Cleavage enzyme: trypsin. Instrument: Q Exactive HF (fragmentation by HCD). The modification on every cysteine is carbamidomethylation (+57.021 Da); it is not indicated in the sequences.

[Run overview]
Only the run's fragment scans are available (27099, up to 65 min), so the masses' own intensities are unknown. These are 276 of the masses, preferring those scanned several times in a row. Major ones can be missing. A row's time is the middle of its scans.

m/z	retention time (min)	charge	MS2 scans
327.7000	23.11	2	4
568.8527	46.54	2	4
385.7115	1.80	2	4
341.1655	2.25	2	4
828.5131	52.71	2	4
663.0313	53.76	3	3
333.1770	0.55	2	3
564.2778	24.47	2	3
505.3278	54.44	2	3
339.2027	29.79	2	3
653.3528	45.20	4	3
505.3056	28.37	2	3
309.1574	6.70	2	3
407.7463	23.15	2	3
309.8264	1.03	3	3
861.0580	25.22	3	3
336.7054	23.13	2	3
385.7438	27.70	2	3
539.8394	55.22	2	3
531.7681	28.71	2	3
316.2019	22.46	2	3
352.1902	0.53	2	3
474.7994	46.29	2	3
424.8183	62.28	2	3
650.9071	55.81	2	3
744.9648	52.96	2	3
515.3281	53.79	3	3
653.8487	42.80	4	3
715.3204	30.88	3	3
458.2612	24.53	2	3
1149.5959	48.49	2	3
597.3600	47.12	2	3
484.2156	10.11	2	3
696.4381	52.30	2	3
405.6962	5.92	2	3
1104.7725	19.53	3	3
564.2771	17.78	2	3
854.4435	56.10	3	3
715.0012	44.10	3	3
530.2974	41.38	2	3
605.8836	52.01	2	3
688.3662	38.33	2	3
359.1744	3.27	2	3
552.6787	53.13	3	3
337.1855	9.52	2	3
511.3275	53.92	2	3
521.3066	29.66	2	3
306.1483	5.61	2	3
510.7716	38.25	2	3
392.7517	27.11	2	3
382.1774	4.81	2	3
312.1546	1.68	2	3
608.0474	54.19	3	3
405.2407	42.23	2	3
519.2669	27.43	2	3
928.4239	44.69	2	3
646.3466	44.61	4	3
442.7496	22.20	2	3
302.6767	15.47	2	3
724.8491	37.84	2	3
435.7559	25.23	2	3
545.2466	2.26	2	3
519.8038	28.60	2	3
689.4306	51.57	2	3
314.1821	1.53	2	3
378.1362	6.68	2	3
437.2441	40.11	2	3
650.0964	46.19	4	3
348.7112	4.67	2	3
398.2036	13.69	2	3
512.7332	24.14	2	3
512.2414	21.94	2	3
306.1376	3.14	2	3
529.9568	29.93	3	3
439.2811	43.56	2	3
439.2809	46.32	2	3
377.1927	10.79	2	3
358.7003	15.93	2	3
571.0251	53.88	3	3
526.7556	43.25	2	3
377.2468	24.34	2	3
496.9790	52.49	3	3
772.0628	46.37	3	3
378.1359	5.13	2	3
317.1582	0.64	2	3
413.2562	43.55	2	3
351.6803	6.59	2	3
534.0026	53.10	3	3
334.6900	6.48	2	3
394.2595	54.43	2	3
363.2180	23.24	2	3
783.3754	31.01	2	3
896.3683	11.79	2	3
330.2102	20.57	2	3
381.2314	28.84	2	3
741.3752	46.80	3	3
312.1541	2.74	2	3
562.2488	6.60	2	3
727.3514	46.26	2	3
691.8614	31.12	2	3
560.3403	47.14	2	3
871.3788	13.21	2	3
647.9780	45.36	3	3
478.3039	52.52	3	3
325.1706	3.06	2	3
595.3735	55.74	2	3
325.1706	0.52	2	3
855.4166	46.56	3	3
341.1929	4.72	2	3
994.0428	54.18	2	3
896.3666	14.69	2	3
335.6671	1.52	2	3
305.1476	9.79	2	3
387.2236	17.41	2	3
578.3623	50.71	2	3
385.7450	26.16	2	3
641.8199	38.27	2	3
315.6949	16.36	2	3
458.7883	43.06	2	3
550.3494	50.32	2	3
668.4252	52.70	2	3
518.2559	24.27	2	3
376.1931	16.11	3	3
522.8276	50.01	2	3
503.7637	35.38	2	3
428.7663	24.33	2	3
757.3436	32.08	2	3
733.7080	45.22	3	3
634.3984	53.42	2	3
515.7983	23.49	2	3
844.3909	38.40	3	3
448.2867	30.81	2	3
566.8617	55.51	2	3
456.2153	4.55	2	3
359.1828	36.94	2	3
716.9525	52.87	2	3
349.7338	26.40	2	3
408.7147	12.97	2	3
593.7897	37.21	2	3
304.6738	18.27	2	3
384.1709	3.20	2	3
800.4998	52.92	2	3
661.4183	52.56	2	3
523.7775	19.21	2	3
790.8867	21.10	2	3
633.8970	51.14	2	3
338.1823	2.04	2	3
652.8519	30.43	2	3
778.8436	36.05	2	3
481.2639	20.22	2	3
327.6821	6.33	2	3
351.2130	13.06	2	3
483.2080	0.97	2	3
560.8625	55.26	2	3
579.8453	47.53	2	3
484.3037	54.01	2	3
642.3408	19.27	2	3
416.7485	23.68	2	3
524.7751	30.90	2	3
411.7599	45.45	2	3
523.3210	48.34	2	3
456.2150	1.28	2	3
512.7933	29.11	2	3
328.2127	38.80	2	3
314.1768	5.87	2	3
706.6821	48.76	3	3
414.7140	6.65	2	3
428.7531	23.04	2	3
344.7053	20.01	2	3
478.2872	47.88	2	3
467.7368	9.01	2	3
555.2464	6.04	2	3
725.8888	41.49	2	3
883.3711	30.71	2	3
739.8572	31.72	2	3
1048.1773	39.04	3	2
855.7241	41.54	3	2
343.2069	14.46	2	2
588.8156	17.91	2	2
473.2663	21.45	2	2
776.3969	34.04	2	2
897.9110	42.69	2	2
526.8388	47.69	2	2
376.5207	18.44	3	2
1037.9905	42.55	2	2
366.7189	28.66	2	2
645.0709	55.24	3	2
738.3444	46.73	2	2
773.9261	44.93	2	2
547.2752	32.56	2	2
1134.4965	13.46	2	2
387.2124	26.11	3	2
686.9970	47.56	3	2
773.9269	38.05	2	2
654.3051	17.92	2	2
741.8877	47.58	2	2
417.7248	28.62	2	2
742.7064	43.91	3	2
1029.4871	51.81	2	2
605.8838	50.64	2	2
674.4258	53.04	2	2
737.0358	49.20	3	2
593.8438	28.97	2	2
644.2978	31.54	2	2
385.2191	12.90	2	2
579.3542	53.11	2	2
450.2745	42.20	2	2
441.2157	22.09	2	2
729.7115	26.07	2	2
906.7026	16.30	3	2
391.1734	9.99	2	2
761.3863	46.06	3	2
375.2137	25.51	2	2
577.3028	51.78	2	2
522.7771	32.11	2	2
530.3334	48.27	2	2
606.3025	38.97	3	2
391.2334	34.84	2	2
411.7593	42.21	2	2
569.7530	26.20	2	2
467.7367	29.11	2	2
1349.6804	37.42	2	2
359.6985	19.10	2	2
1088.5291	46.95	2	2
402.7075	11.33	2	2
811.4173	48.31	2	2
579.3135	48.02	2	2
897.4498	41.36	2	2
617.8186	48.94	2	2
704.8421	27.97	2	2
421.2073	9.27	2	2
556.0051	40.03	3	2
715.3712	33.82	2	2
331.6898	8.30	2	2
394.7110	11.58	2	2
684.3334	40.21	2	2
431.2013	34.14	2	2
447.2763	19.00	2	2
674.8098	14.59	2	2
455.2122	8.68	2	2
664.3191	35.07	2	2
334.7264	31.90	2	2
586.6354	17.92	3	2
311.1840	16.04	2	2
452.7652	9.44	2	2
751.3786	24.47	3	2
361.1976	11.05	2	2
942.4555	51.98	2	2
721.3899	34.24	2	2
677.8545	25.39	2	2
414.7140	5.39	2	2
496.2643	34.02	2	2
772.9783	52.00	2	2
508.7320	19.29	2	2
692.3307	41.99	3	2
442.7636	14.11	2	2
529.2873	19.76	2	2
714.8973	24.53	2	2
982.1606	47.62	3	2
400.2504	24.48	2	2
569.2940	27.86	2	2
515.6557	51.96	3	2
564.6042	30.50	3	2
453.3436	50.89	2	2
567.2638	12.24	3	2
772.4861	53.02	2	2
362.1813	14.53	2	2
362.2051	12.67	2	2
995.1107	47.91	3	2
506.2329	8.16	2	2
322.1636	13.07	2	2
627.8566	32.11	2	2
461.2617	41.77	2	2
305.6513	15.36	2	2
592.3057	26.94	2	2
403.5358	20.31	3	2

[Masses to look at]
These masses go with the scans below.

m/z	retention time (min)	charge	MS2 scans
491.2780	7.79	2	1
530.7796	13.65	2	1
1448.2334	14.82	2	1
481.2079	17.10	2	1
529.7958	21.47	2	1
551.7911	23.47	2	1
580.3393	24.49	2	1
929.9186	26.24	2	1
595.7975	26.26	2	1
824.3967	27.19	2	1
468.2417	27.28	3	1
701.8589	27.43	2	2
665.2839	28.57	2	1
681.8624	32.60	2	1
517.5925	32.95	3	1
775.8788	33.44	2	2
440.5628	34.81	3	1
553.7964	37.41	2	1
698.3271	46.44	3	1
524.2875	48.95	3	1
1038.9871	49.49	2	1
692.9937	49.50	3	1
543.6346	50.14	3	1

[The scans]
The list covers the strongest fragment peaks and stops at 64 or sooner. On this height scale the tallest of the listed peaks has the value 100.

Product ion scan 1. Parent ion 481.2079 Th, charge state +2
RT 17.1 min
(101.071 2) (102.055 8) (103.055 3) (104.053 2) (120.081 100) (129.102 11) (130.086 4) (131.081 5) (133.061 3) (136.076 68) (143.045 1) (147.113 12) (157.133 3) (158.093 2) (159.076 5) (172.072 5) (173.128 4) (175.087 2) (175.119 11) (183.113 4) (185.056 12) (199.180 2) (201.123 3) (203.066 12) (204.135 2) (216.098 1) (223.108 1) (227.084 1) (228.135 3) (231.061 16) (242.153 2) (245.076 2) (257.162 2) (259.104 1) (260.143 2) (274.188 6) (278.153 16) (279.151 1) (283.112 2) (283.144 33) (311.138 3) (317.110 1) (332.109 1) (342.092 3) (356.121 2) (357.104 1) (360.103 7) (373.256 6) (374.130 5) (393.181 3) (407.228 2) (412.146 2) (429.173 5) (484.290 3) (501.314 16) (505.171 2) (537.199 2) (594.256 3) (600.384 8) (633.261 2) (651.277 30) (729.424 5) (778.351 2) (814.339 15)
Interpreted peaks:
- 104.053: imm. M
- 120.081: imm. F
- 129.102: y1-H2O
- 130.086: y1-NH3
- 136.076: imm. Y
- 147.113: y1
- 172.072: int GN
- 185.056: int SD-H2O
- 203.066: int SD
- 259.104: int GNS
- 260.143: y2-H2O
- 278.153: y2
- 283.144: a2
- 311.138: b2
- 317.110: int NSD
- 374.130: int GNSD
- 393.181: y3
- 594.256: y5
- 633.261: y6-H2O
- 651.277: y6
- 814.339: y7
ID: FYGNSDMK
How sure: almost certain

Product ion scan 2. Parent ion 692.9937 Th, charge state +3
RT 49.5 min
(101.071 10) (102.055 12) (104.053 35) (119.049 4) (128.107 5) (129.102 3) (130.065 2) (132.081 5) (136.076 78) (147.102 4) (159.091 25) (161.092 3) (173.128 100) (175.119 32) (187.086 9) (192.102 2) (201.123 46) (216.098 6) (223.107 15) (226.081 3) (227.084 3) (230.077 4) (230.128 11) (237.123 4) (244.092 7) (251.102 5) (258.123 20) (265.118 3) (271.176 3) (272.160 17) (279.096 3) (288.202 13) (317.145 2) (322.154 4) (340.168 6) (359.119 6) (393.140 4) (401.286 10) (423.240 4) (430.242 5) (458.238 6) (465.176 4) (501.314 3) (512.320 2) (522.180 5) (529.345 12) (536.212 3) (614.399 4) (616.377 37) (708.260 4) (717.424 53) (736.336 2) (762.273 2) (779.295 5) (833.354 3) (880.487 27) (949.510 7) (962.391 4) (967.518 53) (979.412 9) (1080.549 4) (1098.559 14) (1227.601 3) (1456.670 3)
Interpreted peaks:
- 101.071: imm. Q
- 102.055: imm. E
- 104.053: imm. M
- 136.076: imm. Y
- 159.091: imm. W
- 173.128: a2
- 175.119: y1
- 201.123: b2
- 216.098: int SQ
- 223.107: int SY-CO
- 226.081: int NE-H2O
- 230.077: int DN
- 230.128: int AW-CO
- 237.123: int YT-CO
- 244.092: int NE
- 251.102: int SY
- 258.123: int AW
- 265.118: int YT
- 271.176: y2-NH3
- 272.160: b3
- 279.096: int YD
- 288.202: y2
- 317.145: int TSQ
- 359.119: int DNE
- 393.140: int YDN
- 401.286: y3
- 430.242: a4
- 458.238: b4
- 465.176: int WYD
- 512.320: y4-NH3
- 522.180: int YDNE
- 529.345: y4
- 536.212: int AWYD
- 616.377: y5
- 717.424: y6
- 880.487: y7
- 949.510: y8-H2O
- 962.391: b8-NH3
- 967.518: y8
- 979.412: b8
- 1080.549: y9-H2O
- 1098.559: y9
- 1227.601: y10
- 1456.670: y12
ID: TVAWYDNEMSYTSQLIR
How sure: almost certain

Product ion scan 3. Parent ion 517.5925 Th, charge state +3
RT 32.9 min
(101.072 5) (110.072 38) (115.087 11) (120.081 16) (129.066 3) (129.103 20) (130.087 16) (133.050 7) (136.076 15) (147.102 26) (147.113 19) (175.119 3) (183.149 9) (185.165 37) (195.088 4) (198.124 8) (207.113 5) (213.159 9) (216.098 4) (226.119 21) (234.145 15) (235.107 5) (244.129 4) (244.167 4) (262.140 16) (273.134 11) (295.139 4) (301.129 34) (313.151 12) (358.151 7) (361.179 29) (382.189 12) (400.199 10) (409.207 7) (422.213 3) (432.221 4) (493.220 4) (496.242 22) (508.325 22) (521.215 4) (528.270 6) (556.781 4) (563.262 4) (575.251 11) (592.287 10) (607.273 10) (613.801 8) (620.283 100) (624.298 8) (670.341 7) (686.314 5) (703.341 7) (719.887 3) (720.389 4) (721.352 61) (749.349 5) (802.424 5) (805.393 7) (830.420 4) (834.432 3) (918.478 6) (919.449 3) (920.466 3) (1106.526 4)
Interpreted peaks:
- 101.072: imm. Q
- 110.072: imm. H
- 120.081: imm. F
- 129.103: y1-H2O
- 130.087: y1-NH3
- 136.076: imm. Y
- 147.113: y1
- 198.124: int PQ-CO
- 207.113: int SF-CO
- 216.098: int QS
- 226.119: int PQ
- 235.107: int SF
- 244.129: y2-H2O
- 262.140: y2
- 273.134: a2
- 295.139: int PQS-H2O
- 301.129: b2
- 313.151: int PQS
- 361.179: y6^2+
- 382.189: b3-H2O
- 400.199: b3
- 409.207: y3
- 496.242: y4
- 528.270: b9^2+
- 563.262: b4
- 592.287: a5
- 607.273: y5-NH3
- 620.283: b5
- 624.298: y5
- 703.341: y6-H2O
- 721.352: y6
- 802.424: a7
- 830.420: b7
- 834.432: y7
ID: HYVYGPLPQSFDK
How sure: almost certain

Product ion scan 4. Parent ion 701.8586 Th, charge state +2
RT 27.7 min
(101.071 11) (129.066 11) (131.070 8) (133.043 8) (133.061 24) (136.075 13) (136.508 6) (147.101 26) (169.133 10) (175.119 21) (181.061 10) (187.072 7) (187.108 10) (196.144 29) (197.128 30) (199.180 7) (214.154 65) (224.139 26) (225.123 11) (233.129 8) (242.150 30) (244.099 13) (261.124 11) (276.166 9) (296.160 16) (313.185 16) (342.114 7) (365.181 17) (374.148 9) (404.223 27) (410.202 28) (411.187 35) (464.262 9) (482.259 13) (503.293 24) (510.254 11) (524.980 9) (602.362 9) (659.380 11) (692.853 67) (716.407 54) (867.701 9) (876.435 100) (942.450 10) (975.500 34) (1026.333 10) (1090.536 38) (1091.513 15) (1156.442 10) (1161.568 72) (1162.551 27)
Interpreted peaks:
- 101.071: a1
- 129.066: int GA
- 133.043: imm. C(cam)
- 175.119: y1
- 187.072: int AD
- 214.154: a2
- 224.139: b2-H2O
- 225.123: b2-NH3
- 242.150: b2
- 276.166: y2
- 296.160: b3-NH3
- 313.185: b3
- 374.148: int VCGG
- 404.223: y4
- 410.202: b4-H2O
- 411.187: b4-NH3
- 503.293: y5
- 510.254: b5-NH3
- 602.362: y6
- 659.380: y7
- 692.853: prec-H2O^2+
- 716.407: y8
- 876.435: y9
- 975.500: y10
- 1090.536: y11
- 1161.568: y12
ID: QLADVCGGVVGATR
How sure: almost certain

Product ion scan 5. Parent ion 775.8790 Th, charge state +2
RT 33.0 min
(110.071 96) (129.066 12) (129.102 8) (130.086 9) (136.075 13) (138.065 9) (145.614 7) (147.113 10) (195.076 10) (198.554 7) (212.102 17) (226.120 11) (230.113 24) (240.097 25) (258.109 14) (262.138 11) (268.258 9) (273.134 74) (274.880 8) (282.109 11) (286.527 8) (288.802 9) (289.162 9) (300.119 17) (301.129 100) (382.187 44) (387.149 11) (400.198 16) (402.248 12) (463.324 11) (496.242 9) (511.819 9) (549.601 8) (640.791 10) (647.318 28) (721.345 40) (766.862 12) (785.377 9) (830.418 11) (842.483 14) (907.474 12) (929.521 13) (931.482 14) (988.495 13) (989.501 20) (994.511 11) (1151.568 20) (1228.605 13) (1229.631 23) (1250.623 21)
The same neutral mass as scan 3, at another charge and at about the same time. Shared peaks include that scan's b2, b3, b7, y1, y2, y4 and y6.
Interpreted peaks:
- 110.071: imm. H
- 129.102: y1-H2O
- 130.086: y1-NH3
- 136.075: imm. Y
- 147.113: y1
- 226.120: int PQ
- 262.138: y2
- 273.134: a2
- 301.129: b2
- 382.187: b3-H2O
- 400.198: b3
- 496.242: y4
- 721.345: y6
- 830.418: b7
- 931.482: y8
- 988.495: y9
- 1151.568: y10
- 1250.623: y11
ID: HYVYGPLPQSFDK
How sure: highly likely

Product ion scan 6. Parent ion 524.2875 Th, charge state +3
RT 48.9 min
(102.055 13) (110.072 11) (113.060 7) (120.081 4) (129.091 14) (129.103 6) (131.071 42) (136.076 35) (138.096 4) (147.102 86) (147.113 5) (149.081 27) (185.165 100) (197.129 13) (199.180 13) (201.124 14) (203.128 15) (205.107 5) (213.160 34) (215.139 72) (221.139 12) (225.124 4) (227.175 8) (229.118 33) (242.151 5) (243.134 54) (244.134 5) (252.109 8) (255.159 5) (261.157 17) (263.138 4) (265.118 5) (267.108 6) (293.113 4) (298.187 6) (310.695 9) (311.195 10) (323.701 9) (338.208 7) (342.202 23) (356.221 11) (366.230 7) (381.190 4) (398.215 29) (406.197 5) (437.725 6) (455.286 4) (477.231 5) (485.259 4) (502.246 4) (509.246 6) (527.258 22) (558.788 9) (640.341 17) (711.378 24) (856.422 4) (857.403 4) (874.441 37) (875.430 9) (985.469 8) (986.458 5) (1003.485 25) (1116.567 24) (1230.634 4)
Interpreted peaks:
- 102.055: imm. E
- 110.072: imm. H
- 129.103: y1-H2O
- 136.076: imm. Y
- 147.113: y1
- 185.165: a2
- 199.180: int IL-CO
- 201.124: int VE-CO
- 213.160: b2
- 215.139: int EI-CO
- 225.124: int EI-H2O
- 227.175: int IL
- 229.118: int VE
- 243.134: int EI
- 244.134: int EI isotope
- 252.109: int HN
- 261.157: y2
- 265.118: int EY-CO
- 267.108: int EH
- 293.113: int EY
- 342.202: b3
- 381.190: y3-NH3
- 398.215: y3
- 406.197: int LEY
- 437.725: y7^2+
- 455.286: b4
- 477.231: int LEYA
- 485.259: int EILE
- 502.246: y8^2+
- 509.246: y4-H2O
- 527.258: y4
- 558.788: y9^2+
- 640.341: y5
- 711.378: y6
- 856.422: y7-H2O
- 874.441: y7
- 985.469: y8-H2O
- 986.458: y8-NH3
- 1003.485: y8
- 1116.567: y9
ID: IVEILEYAIEHNK
How sure: almost certain

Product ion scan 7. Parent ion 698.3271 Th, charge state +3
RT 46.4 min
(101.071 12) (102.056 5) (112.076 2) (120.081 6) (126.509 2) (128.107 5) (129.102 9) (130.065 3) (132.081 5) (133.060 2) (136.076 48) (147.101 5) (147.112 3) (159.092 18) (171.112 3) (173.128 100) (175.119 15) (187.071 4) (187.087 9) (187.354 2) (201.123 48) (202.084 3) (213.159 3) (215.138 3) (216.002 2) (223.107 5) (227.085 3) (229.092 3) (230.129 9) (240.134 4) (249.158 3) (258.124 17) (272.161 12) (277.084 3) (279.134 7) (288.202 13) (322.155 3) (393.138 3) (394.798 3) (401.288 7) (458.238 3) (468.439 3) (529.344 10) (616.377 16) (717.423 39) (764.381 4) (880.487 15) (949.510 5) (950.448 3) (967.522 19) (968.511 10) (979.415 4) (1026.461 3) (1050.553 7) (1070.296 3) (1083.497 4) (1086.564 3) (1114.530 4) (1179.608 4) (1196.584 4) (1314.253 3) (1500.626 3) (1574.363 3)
Relative to scan 2, the neutral mass is about 16.00 Da heavier. Recurring here: scan 2's y1, y2, y3, y4, y5, y6, y7 and y8.
Interpreted peaks:
- 101.071: imm. Q
- 102.056: imm. E
- 136.076: imm. Y
- 159.092: imm. W
- 171.112: int VA
- 173.128: a2
- 175.119: y1
- 201.123: b2
- 230.129: int AW-CO
- 258.124: int AW
- 272.161: b3
- 277.084: int EM(ox)
- 288.202: y2
- 393.138: int YDN
- 401.288: y3
- 458.238: b4
- 529.344: y4
- 616.377: y5
- 717.423: y6
- 880.487: y7
- 949.510: y8-H2O
- 967.522: y8
- 979.415: b8
- 1050.553: y9-CH4SO
- 1500.626: b13-CH4SO
ID: TVAWYDNEM(ox)SYTSQLIR
How sure: almost certain

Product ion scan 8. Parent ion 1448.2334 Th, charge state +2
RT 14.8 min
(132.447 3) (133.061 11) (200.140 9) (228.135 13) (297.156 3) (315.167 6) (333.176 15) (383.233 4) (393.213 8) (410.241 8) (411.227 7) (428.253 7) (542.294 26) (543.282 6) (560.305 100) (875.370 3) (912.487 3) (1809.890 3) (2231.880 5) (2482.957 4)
Interpreted peaks: nothing assigned
ID: unknown

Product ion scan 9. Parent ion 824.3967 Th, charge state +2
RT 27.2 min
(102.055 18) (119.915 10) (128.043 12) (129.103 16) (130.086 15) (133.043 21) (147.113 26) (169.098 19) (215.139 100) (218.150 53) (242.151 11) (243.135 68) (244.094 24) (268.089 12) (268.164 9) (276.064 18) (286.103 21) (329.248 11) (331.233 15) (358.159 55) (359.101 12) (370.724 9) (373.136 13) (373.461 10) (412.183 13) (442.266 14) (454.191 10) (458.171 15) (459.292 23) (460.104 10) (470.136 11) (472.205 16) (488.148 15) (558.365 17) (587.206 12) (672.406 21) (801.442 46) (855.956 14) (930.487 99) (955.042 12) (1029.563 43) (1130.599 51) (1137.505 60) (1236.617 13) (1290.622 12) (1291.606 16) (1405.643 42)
Interpreted peaks:
- 102.055: imm. E
- 129.103: y1-H2O
- 130.086: y1-NH3
- 133.043: imm. C(cam)
- 147.113: y1
- 215.139: a2
- 218.150: y2
- 242.151: int QI
- 243.135: b2
- 244.094: int EN
- 276.064: int DC
- 331.233: y3
- 358.159: b3
- 373.136: int EEN
- 442.266: y4-NH3
- 459.292: y4
- 472.205: int VEEN
- 558.365: y5
- 672.406: y6
- 801.442: y7
- 930.487: y8
- 1029.563: y9
- 1130.599: y10
- 1290.622: y11
- 1405.643: y12
ID: IEDCTVEENVQIAK
How sure: almost certain

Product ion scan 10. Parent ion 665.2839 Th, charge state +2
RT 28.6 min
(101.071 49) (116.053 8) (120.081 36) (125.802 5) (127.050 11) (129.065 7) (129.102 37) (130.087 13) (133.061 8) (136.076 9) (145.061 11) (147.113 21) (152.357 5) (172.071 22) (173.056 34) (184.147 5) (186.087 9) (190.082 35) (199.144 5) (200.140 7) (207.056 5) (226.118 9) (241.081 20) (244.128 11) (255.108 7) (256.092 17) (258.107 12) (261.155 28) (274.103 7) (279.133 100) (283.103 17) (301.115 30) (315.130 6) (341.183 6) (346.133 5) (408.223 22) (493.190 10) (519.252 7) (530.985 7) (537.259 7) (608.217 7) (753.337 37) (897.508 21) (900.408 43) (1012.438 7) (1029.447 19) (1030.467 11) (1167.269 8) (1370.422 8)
Interpreted peaks:
- 101.071: imm. Q
- 120.081: imm. F
- 129.102: y1-H2O
- 130.087: y1-NH3
- 145.061: a2
- 147.113: y1
- 173.056: b2
- 186.087: int GQ
- 244.128: y2-NH3
- 258.107: int QE
- 261.155: y2
- 283.103: b3-H2O
- 301.115: b3
- 315.130: int GQE
- 408.223: y3
- 493.190: int EFSE
- 519.252: y4-H2O
- 537.259: y4
- 753.337: y6
- 900.408: y7
- 1029.447: y8
ID: DGQEFSEEFNK
How sure: almost certain

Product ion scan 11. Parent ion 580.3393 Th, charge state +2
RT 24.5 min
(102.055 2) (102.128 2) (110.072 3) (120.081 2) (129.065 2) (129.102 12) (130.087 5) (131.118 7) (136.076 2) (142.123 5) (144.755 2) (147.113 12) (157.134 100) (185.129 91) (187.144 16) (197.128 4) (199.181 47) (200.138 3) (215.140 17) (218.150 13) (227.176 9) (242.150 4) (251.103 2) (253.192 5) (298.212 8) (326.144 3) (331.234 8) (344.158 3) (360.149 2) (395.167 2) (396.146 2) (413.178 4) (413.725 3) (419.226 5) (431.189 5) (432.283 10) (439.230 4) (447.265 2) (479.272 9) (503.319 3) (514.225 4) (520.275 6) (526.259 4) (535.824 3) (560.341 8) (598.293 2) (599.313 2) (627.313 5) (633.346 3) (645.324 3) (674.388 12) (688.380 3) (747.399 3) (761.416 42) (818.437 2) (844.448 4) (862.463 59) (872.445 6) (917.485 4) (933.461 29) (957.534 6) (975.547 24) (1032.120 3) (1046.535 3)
Interpreted peaks:
- 129.065: int GA
- 129.102: y1-H2O
- 130.087: y1-NH3
- 147.113: y1
- 157.134: a2
- 185.129: b2
- 187.144: int LT-CO
- 197.128: int LT-H2O
- 199.181: int LL-CO
- 200.138: y2-H2O
- 215.140: int LT
- 218.150: y2
- 227.176: int LL
- 298.212: b3
- 331.234: y3
- 344.158: int NGAT
- 360.149: int TSNG
- 432.283: y4
- 479.272: y10-H2O^2+
- 503.319: y5
- 560.341: y6
- 674.388: y7
- 761.416: y8
- 844.448: y9-H2O
- 862.463: y9
- 957.534: y10-H2O
- 975.547: y10
ID: ALLTSNGATIAK
How sure: almost certain

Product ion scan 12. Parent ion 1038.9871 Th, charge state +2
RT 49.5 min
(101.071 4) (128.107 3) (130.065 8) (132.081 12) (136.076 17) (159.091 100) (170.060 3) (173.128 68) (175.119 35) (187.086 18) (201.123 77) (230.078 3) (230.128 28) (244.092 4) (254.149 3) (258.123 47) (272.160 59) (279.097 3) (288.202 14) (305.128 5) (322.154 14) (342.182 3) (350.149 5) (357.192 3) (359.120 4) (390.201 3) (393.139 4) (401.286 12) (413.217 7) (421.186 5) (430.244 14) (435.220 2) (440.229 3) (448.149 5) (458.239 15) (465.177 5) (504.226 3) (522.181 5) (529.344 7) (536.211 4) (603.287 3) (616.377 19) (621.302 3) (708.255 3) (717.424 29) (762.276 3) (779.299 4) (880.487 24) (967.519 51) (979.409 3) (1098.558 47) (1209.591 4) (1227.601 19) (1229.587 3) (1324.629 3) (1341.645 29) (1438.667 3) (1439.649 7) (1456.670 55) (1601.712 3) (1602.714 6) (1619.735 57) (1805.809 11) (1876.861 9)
Same neutral mass as scan 2, at another charge and at about the same time. Recurring here: that scan's y4, y5, y6, y7, y8, y9, y10 and y12.
Interpreted peaks:
- 101.071: imm. Q
- 136.076: imm. Y
- 159.091: imm. W
- 173.128: a2
- 175.119: y1
- 201.123: b2
- 230.078: int DN
- 230.128: int AW-CO
- 244.092: int NE
- 254.149: b3-H2O
- 258.123: int AW
- 272.160: b3
- 279.097: int YD
- 288.202: y2
- 322.154: int WY-CO
- 350.149: int WY
- 357.192: int VAW
- 359.120: int DNE
- 393.139: int YDN
- 401.286: y3
- 421.186: int AWY
- 430.244: a4
- 440.229: b4-H2O
- 458.239: b4
- 465.177: int WYD
- 522.181: int YDNE
- 529.344: y4
- 536.211: int AWYD
- 603.287: b5-H2O
- 616.377: y5
- 621.302: b5
- 717.424: y6
- 880.487: y7
- 967.519: y8
- 979.409: b8
- 1098.558: y9
- 1209.591: y10-H2O
- 1227.601: y10
- 1324.629: y11-NH3
- 1341.645: y11
- 1438.667: y12-H2O
- 1439.649: y12-NH3
- 1456.670: y12
- 1601.712: y13-H2O
- 1602.714: y13-NH3
- 1619.735: y13
- 1805.809: y14
- 1876.861: y15
ID: TVAWYDNEMSYTSQLIR
How sure: almost certain

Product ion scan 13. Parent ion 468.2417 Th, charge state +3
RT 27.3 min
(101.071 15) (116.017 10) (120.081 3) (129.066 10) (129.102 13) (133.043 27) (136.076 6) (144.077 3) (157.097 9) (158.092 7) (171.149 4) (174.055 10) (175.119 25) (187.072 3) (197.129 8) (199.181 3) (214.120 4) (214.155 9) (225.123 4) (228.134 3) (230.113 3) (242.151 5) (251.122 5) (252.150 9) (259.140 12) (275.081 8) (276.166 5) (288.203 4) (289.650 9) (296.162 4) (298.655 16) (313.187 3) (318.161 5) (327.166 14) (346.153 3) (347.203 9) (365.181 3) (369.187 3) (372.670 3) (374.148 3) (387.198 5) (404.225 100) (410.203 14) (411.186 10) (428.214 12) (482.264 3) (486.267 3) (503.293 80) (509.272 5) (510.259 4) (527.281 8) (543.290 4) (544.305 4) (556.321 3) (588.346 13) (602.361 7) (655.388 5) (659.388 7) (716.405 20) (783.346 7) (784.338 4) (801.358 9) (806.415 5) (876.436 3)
Same neutral mass as scan 4, in a different charge state and at about the same time. The peaks in common include that scan's y1, y2, y4, y5, y6, y7, y8 and y9.
Interpreted peaks:
- 101.071: a1
- 129.066: int GA
- 129.102: int GV-CO
- 133.043: imm. C(cam)
- 157.097: int GV
- 158.092: y1-NH3
- 175.119: y1
- 187.072: int AD
- 214.120: int GGV
- 214.155: a2
- 225.123: b2-NH3
- 228.134: int VGA
- 230.113: int GAT
- 242.151: b2
- 252.150: y5^2+
- 259.140: y2-NH3
- 275.081: int CGG
- 276.166: y2
- 296.162: b3-NH3
- 313.187: b3
- 347.203: y3
- 374.148: int VCGG
- 387.198: y4-NH3
- 404.225: y4
- 410.203: b4-H2O
- 411.186: b4-NH3
- 428.214: b4
- 486.267: y5-NH3
- 503.293: y5
- 509.272: b5-H2O
- 510.259: b5-NH3
- 527.281: b5
- 602.361: y6
- 659.388: y7
- 716.405: y8
- 783.346: b8-H2O
- 801.358: b8
- 876.436: y9
ID: QLADVCGGVVGATR
How sure: almost certain

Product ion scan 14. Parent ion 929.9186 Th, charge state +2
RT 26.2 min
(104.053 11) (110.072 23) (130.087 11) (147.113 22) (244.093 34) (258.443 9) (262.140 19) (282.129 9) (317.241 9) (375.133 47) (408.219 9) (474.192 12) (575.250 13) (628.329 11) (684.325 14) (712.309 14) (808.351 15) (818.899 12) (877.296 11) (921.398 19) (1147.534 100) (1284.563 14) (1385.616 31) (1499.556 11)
Interpreted peaks:
- 104.053: imm. M
- 110.072: imm. H
- 130.087: y1-NH3
- 147.113: y1
- 244.093: b2
- 262.140: y2
- 375.133: b3
- 575.250: b5
- 712.309: b6
- 808.351: y7
- 921.398: prec-NH3^2+
- 1147.534: y10
ID: NEMVTHPLEEACSVDK
How sure: almost certain

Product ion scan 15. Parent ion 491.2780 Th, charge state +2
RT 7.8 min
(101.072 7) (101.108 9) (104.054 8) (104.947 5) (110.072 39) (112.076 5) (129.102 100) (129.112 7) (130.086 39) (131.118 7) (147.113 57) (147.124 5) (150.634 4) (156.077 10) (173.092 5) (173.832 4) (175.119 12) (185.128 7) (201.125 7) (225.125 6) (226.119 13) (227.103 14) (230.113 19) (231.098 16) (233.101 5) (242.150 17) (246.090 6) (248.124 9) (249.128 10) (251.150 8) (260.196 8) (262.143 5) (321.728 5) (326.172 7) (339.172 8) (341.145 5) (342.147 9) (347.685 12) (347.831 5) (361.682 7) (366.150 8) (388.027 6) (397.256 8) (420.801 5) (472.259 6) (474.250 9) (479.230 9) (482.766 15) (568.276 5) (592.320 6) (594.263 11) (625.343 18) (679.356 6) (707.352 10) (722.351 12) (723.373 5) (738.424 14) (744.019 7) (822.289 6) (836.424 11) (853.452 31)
Interpreted peaks:
- 101.108: a1
- 110.072: imm. H
- 129.102: y1-H2O
- 130.086: y1-NH3
- 147.113: y1
- 226.119: b2-H2O
- 227.103: b2-NH3
- 251.150: int HL
- 260.196: y2
- 361.682: b6^2+
- 366.150: int NNH
- 397.256: y3
- 482.766: prec-NH3^2+
- 568.276: b5-NH3
- 625.343: y5
- 722.351: b6
- 738.424: y6
- 836.424: y7-NH3
- 853.452: y7
ID: KDINNHLK
How sure: almost certain

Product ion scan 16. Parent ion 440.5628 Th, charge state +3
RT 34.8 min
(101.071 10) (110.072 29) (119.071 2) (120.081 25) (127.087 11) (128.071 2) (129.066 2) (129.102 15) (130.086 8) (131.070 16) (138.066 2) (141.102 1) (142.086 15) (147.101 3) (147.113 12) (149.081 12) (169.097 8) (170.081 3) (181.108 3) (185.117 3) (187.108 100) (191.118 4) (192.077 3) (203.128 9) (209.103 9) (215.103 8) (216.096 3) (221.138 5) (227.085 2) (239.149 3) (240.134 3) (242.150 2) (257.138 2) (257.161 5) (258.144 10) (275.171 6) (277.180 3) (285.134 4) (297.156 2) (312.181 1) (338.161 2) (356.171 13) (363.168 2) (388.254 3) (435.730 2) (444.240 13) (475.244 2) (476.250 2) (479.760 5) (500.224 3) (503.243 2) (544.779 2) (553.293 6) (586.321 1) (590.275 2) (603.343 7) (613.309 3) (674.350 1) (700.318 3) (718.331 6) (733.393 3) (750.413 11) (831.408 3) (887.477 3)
Interpreted peaks:
- 101.071: imm. Q
- 110.072: imm. H
- 120.081: imm. F
- 129.102: y1-H2O
- 130.086: y1-NH3
- 147.113: y1
- 181.108: int AH-CO
- 187.108: a2
- 209.103: int AH
- 215.103: b2
- 216.096: int SQ
- 242.150: int QI
- 257.138: int HF-CO
- 257.161: y2-H2O
- 258.144: y2-NH3
- 275.171: y2
- 285.134: int HF
- 356.171: int FAH
- 363.168: int FSQ
- 388.254: y3
- 435.730: y7-NH3^2+
- 444.240: y7^2+
- 476.250: int FSQI
- 479.760: y8^2+
- 500.224: int HFSQ
- 503.243: int FAHF
- 544.779: y9-NH3^2+
- 553.293: y9^2+
- 586.321: y5-NH3
- 603.343: y5
- 733.393: y6-NH3
- 750.413: y6
- 887.477: y7
ID: DVFAHFSQIQK
How sure: almost certain

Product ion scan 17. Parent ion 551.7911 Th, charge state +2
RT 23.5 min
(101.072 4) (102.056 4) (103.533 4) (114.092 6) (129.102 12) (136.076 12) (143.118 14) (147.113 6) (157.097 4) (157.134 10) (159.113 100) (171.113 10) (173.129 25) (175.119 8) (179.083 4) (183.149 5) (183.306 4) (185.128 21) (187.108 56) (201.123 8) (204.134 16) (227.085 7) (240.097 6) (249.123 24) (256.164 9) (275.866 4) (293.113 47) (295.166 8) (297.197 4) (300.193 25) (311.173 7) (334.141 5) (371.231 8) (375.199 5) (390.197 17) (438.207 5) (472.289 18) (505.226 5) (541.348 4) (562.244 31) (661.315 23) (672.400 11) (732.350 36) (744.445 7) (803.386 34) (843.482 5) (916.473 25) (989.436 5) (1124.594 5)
Interpreted peaks:
- 102.056: imm. E
- 129.102: y1-H2O
- 143.118: int AV-CO
- 147.113: y1
- 157.097: int VG
- 157.134: int LA-CO
- 159.113: a2
- 171.113: int AV
- 185.128: int LA
- 187.108: b2
- 204.134: y2
- 256.164: int LAA
- 300.193: b3
- 371.231: b4
- 390.197: y4
- 505.226: y5
- 562.244: y6
- 661.315: y7
- 732.350: y8
- 803.386: y9
- 916.473: y10
ID: SVLAAVGDGEGK
How sure: almost certain

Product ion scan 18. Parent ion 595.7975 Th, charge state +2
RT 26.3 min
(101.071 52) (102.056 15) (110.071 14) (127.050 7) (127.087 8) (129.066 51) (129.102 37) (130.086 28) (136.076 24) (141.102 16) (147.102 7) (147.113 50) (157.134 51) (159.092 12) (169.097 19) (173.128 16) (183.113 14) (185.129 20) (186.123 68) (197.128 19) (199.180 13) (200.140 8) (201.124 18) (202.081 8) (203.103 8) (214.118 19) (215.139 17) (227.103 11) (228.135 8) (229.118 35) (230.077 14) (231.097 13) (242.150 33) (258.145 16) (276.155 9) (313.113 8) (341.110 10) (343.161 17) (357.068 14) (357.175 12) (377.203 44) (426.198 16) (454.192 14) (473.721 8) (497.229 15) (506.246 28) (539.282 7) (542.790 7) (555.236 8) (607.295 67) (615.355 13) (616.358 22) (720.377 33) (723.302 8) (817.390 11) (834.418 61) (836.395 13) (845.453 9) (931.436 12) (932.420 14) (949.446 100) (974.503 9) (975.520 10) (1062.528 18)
Interpreted peaks:
- 101.071: a2
- 102.056: imm. E
- 129.066: b2
- 129.102: y1-H2O
- 130.086: y1-NH3
- 147.113: y1
- 157.134: int AL-CO
- 185.129: int AL
- 197.128: int LT-H2O
- 200.140: int NL-CO
- 201.124: int LD-CO
- 202.081: int DN-CO
- 203.103: int TE-CO
- 215.139: int LT
- 228.135: int NL
- 229.118: int LD
- 230.077: int DN
- 231.097: int TE
- 242.150: b3
- 258.145: y2-H2O
- 276.155: y2
- 343.161: int LDN
- 357.175: b4
- 377.203: y3
- 454.192: b5-NH3
- 506.246: y4
- 607.295: y5
- 720.377: y6
- 817.390: y7-NH3
- 834.418: y7
- 931.436: y8-H2O
- 932.420: y8-NH3
- 949.446: y8
- 1062.528: y9
ID: GALDNLTETEK
How sure: almost certain

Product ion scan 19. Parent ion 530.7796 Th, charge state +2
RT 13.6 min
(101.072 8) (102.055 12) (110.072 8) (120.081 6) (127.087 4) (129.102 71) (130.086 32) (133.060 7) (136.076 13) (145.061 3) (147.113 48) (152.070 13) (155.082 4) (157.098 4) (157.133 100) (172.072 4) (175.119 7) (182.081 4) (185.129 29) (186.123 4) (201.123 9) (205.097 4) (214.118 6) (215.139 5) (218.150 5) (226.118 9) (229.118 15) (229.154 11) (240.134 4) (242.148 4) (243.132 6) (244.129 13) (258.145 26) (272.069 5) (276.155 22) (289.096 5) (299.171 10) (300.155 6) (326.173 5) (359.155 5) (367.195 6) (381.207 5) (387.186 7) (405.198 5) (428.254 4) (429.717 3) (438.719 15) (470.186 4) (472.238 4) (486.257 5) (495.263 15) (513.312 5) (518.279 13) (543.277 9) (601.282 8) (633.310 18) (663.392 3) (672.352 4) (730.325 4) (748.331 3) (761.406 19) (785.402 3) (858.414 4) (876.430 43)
Interpreted peaks:
- 102.055: imm. E
- 129.102: y1-H2O
- 130.086: y1-NH3
- 147.113: y1
- 157.133: a2
- 185.129: b2
- 201.123: int LD-CO
- 215.139: int LE-CO
- 229.118: int LD
- 243.132: int LE
- 244.129: int DK
- 258.145: y2-H2O
- 276.155: y2
- 300.155: b3
- 359.155: int DKD
- 381.207: y6^2+
- 387.186: y3-H2O
- 405.198: y3
- 428.254: b4
- 429.717: y7-H2O^2+
- 438.719: y7^2+
- 472.238: int LDKD
- 486.257: y8-H2O^2+
- 495.263: y8^2+
- 518.279: y4
- 543.277: b5
- 633.310: y5
- 761.406: y6
- 785.402: b7
- 858.414: y7-H2O
- 876.430: y7
ID: ALDKDLEEK
How sure: almost certain

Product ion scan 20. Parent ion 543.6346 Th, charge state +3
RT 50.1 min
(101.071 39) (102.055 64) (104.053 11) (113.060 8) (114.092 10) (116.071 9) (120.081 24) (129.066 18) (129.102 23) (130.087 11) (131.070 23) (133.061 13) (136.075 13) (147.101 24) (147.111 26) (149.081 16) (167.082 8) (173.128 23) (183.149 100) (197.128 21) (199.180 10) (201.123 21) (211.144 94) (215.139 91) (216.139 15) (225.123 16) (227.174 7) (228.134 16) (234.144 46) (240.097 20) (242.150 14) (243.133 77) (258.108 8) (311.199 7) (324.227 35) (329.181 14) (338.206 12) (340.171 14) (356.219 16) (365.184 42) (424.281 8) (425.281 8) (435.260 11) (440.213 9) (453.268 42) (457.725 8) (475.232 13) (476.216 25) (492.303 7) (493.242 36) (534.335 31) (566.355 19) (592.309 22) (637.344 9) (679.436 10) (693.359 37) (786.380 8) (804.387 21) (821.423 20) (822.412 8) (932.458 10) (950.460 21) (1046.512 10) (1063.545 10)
Interpreted peaks:
- 101.071: imm. Q
- 102.055: a1
- 104.053: imm. M
- 129.102: y1-H2O
- 130.087: y1-NH3
- 147.111: y1
- 173.128: int TV-CO
- 183.149: int LP-CO
- 199.180: int LL-CO
- 201.123: int TV
- 211.144: int LP
- 215.139: a2
- 216.139: a2 isotope
- 225.123: b2-H2O
- 227.174: int LL
- 228.134: int VQ
- 234.144: y2
- 240.097: int EQ-H2O
- 243.133: b2
- 258.108: int EQ
- 324.227: int LLP
- 329.181: int QTV
- 338.206: b3-H2O
- 356.219: b3
- 365.184: y3
- 435.260: b4-H2O
- 453.268: b4
- 475.232: y4-H2O
- 476.216: y4-NH3
- 493.242: y4
- 566.355: b5
- 592.309: y5
- 637.344: y11^2+
- 679.436: b6
- 693.359: y6
- 804.387: y7-NH3
- 821.423: y7
- 932.458: y8-H2O
- 950.460: y8
- 1046.512: y9-NH3
- 1063.545: y9
ID: ELLPLLEQTVQMSK
How sure: almost certain

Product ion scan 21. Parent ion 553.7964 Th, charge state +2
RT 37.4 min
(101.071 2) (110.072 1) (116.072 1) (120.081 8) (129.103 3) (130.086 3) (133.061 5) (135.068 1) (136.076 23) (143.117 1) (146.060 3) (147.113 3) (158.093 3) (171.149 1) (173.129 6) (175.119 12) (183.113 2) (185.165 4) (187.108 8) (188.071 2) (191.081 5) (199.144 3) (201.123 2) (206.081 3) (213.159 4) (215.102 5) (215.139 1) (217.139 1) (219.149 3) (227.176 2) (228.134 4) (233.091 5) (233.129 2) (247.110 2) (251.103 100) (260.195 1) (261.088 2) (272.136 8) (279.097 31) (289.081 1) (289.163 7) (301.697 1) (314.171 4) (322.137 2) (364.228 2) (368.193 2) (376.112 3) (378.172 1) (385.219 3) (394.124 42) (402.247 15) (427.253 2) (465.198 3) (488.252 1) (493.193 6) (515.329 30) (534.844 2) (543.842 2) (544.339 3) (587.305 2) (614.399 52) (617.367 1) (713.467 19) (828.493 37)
Interpreted peaks:
- 136.076: imm. Y
- 158.093: y1-NH3
- 171.149: int VV-CO
- 175.119: y1
- 185.165: int VI-CO
- 187.108: int DV-CO
- 199.144: int VV
- 213.159: int VI
- 215.102: int DV
- 227.176: int IL
- 228.134: int LN
- 251.103: a2
- 261.088: b2-H2O
- 272.136: y2-NH3
- 279.097: b2
- 289.163: y2
- 314.171: int DVV
- 376.112: b3-H2O
- 385.219: y3-NH3
- 394.124: b3
- 402.247: y3
- 427.253: int DVVI
- 465.198: a4
- 493.193: b4
- 515.329: y4
- 614.399: y5
- 713.467: y6
- 828.493: y7
ID: DYDVVILNR
How sure: almost certain

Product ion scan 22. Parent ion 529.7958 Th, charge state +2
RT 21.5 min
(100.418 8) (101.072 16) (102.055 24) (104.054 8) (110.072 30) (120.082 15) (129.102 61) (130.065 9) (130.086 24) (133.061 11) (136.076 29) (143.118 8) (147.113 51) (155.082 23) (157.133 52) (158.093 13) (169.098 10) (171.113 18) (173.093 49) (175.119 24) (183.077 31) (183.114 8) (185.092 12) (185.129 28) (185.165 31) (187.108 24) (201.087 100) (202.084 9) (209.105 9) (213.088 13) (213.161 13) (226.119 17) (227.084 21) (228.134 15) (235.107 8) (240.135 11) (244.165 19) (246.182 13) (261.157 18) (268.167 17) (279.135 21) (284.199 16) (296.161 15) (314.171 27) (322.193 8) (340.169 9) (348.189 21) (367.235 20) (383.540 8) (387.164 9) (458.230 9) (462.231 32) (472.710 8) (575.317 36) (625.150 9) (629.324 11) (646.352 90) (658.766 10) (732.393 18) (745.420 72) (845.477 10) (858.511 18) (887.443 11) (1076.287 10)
Interpreted peaks:
- 102.055: a1
- 129.102: y1-H2O
- 130.086: y1-NH3
- 143.118: int VA-CO
- 147.113: y1
- 157.133: int AI-CO
- 171.113: int VA
- 173.093: a2
- 183.077: b2-H2O
- 185.129: int AI
- 185.165: int IV-CO
- 201.087: b2
- 202.084: int NS
- 213.161: int IV
- 228.134: int LN
- 261.157: y2
- 284.199: int AIV
- 296.161: b3-H2O
- 314.171: b3
- 348.189: y3
- 462.231: y4
- 575.317: y5
- 629.324: y6-NH3
- 646.352: y6
- 745.420: y7
- 858.511: y8
ID: EAIVALNSNK
How sure: almost certain

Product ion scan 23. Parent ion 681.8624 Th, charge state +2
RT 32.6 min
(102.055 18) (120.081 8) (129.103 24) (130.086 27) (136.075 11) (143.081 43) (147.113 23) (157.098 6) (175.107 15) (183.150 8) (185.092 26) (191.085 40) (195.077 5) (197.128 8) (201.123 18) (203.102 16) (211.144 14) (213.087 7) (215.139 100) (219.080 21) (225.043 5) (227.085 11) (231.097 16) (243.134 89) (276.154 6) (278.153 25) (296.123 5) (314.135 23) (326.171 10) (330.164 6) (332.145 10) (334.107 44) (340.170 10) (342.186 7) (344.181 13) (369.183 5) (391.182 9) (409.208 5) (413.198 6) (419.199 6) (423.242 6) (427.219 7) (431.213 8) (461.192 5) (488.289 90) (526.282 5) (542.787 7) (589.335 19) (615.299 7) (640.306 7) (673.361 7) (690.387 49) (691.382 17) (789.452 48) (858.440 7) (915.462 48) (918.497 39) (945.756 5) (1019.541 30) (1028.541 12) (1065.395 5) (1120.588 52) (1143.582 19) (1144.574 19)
Interpreted peaks:
- 102.055: imm. E
- 129.103: y1-H2O
- 130.086: y1-NH3
- 147.113: y1
- 175.107: int TT-CO
- 183.150: int PL-CO
- 185.092: int TT-H2O
- 201.123: int VT
- 203.102: int TT
- 211.144: int PL
- 213.087: int ET-H2O
- 215.139: a2
- 231.097: int ET
- 243.134: b2
- 278.153: y2
- 314.135: int ETT-H2O
- 326.171: b3-H2O
- 330.164: int TEV
- 332.145: int ETT
- 342.186: int PLM
- 344.181: b3
- 427.219: b4-H2O
- 431.213: int TTEV
- 488.289: y4
- 589.335: y5
- 690.387: y6
- 789.452: y7
- 918.497: y8
- 1019.541: y9
- 1120.588: y10
ID: LETTEVTTPLMK
How sure: almost certain

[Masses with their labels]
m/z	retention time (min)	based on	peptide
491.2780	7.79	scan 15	KDINNHLK
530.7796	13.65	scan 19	ALDKDLEEK
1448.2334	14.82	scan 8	no label
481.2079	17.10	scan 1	FYGNSDMK
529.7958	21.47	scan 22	EAIVALNSNK
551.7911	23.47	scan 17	SVLAAVGDGEGK
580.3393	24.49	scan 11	ALLTSNGATIAK
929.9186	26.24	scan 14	NEMVTHPLEEACSVDK
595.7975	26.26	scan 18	GALDNLTETEK
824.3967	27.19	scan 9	IEDCTVEENVQIAK
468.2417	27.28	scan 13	QLADVCGGVVGATR
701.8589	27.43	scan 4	QLADVCGGVVGATR
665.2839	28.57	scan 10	DGQEFSEEFNK
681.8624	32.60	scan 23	LETTEVTTPLMK
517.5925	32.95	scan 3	HYVYGPLPQSFDK
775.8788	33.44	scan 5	HYVYGPLPQSFDK
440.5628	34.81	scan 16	DVFAHFSQIQK
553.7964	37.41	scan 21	DYDVVILNR
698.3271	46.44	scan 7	TVAWYDNEM(ox)SYTSQLIR
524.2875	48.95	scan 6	IVEILEYAIEHNK
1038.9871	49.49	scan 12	TVAWYDNEMSYTSQLIR
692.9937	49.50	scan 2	TVAWYDNEMSYTSQLIR
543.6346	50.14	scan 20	ELLPLLEQTVQMSK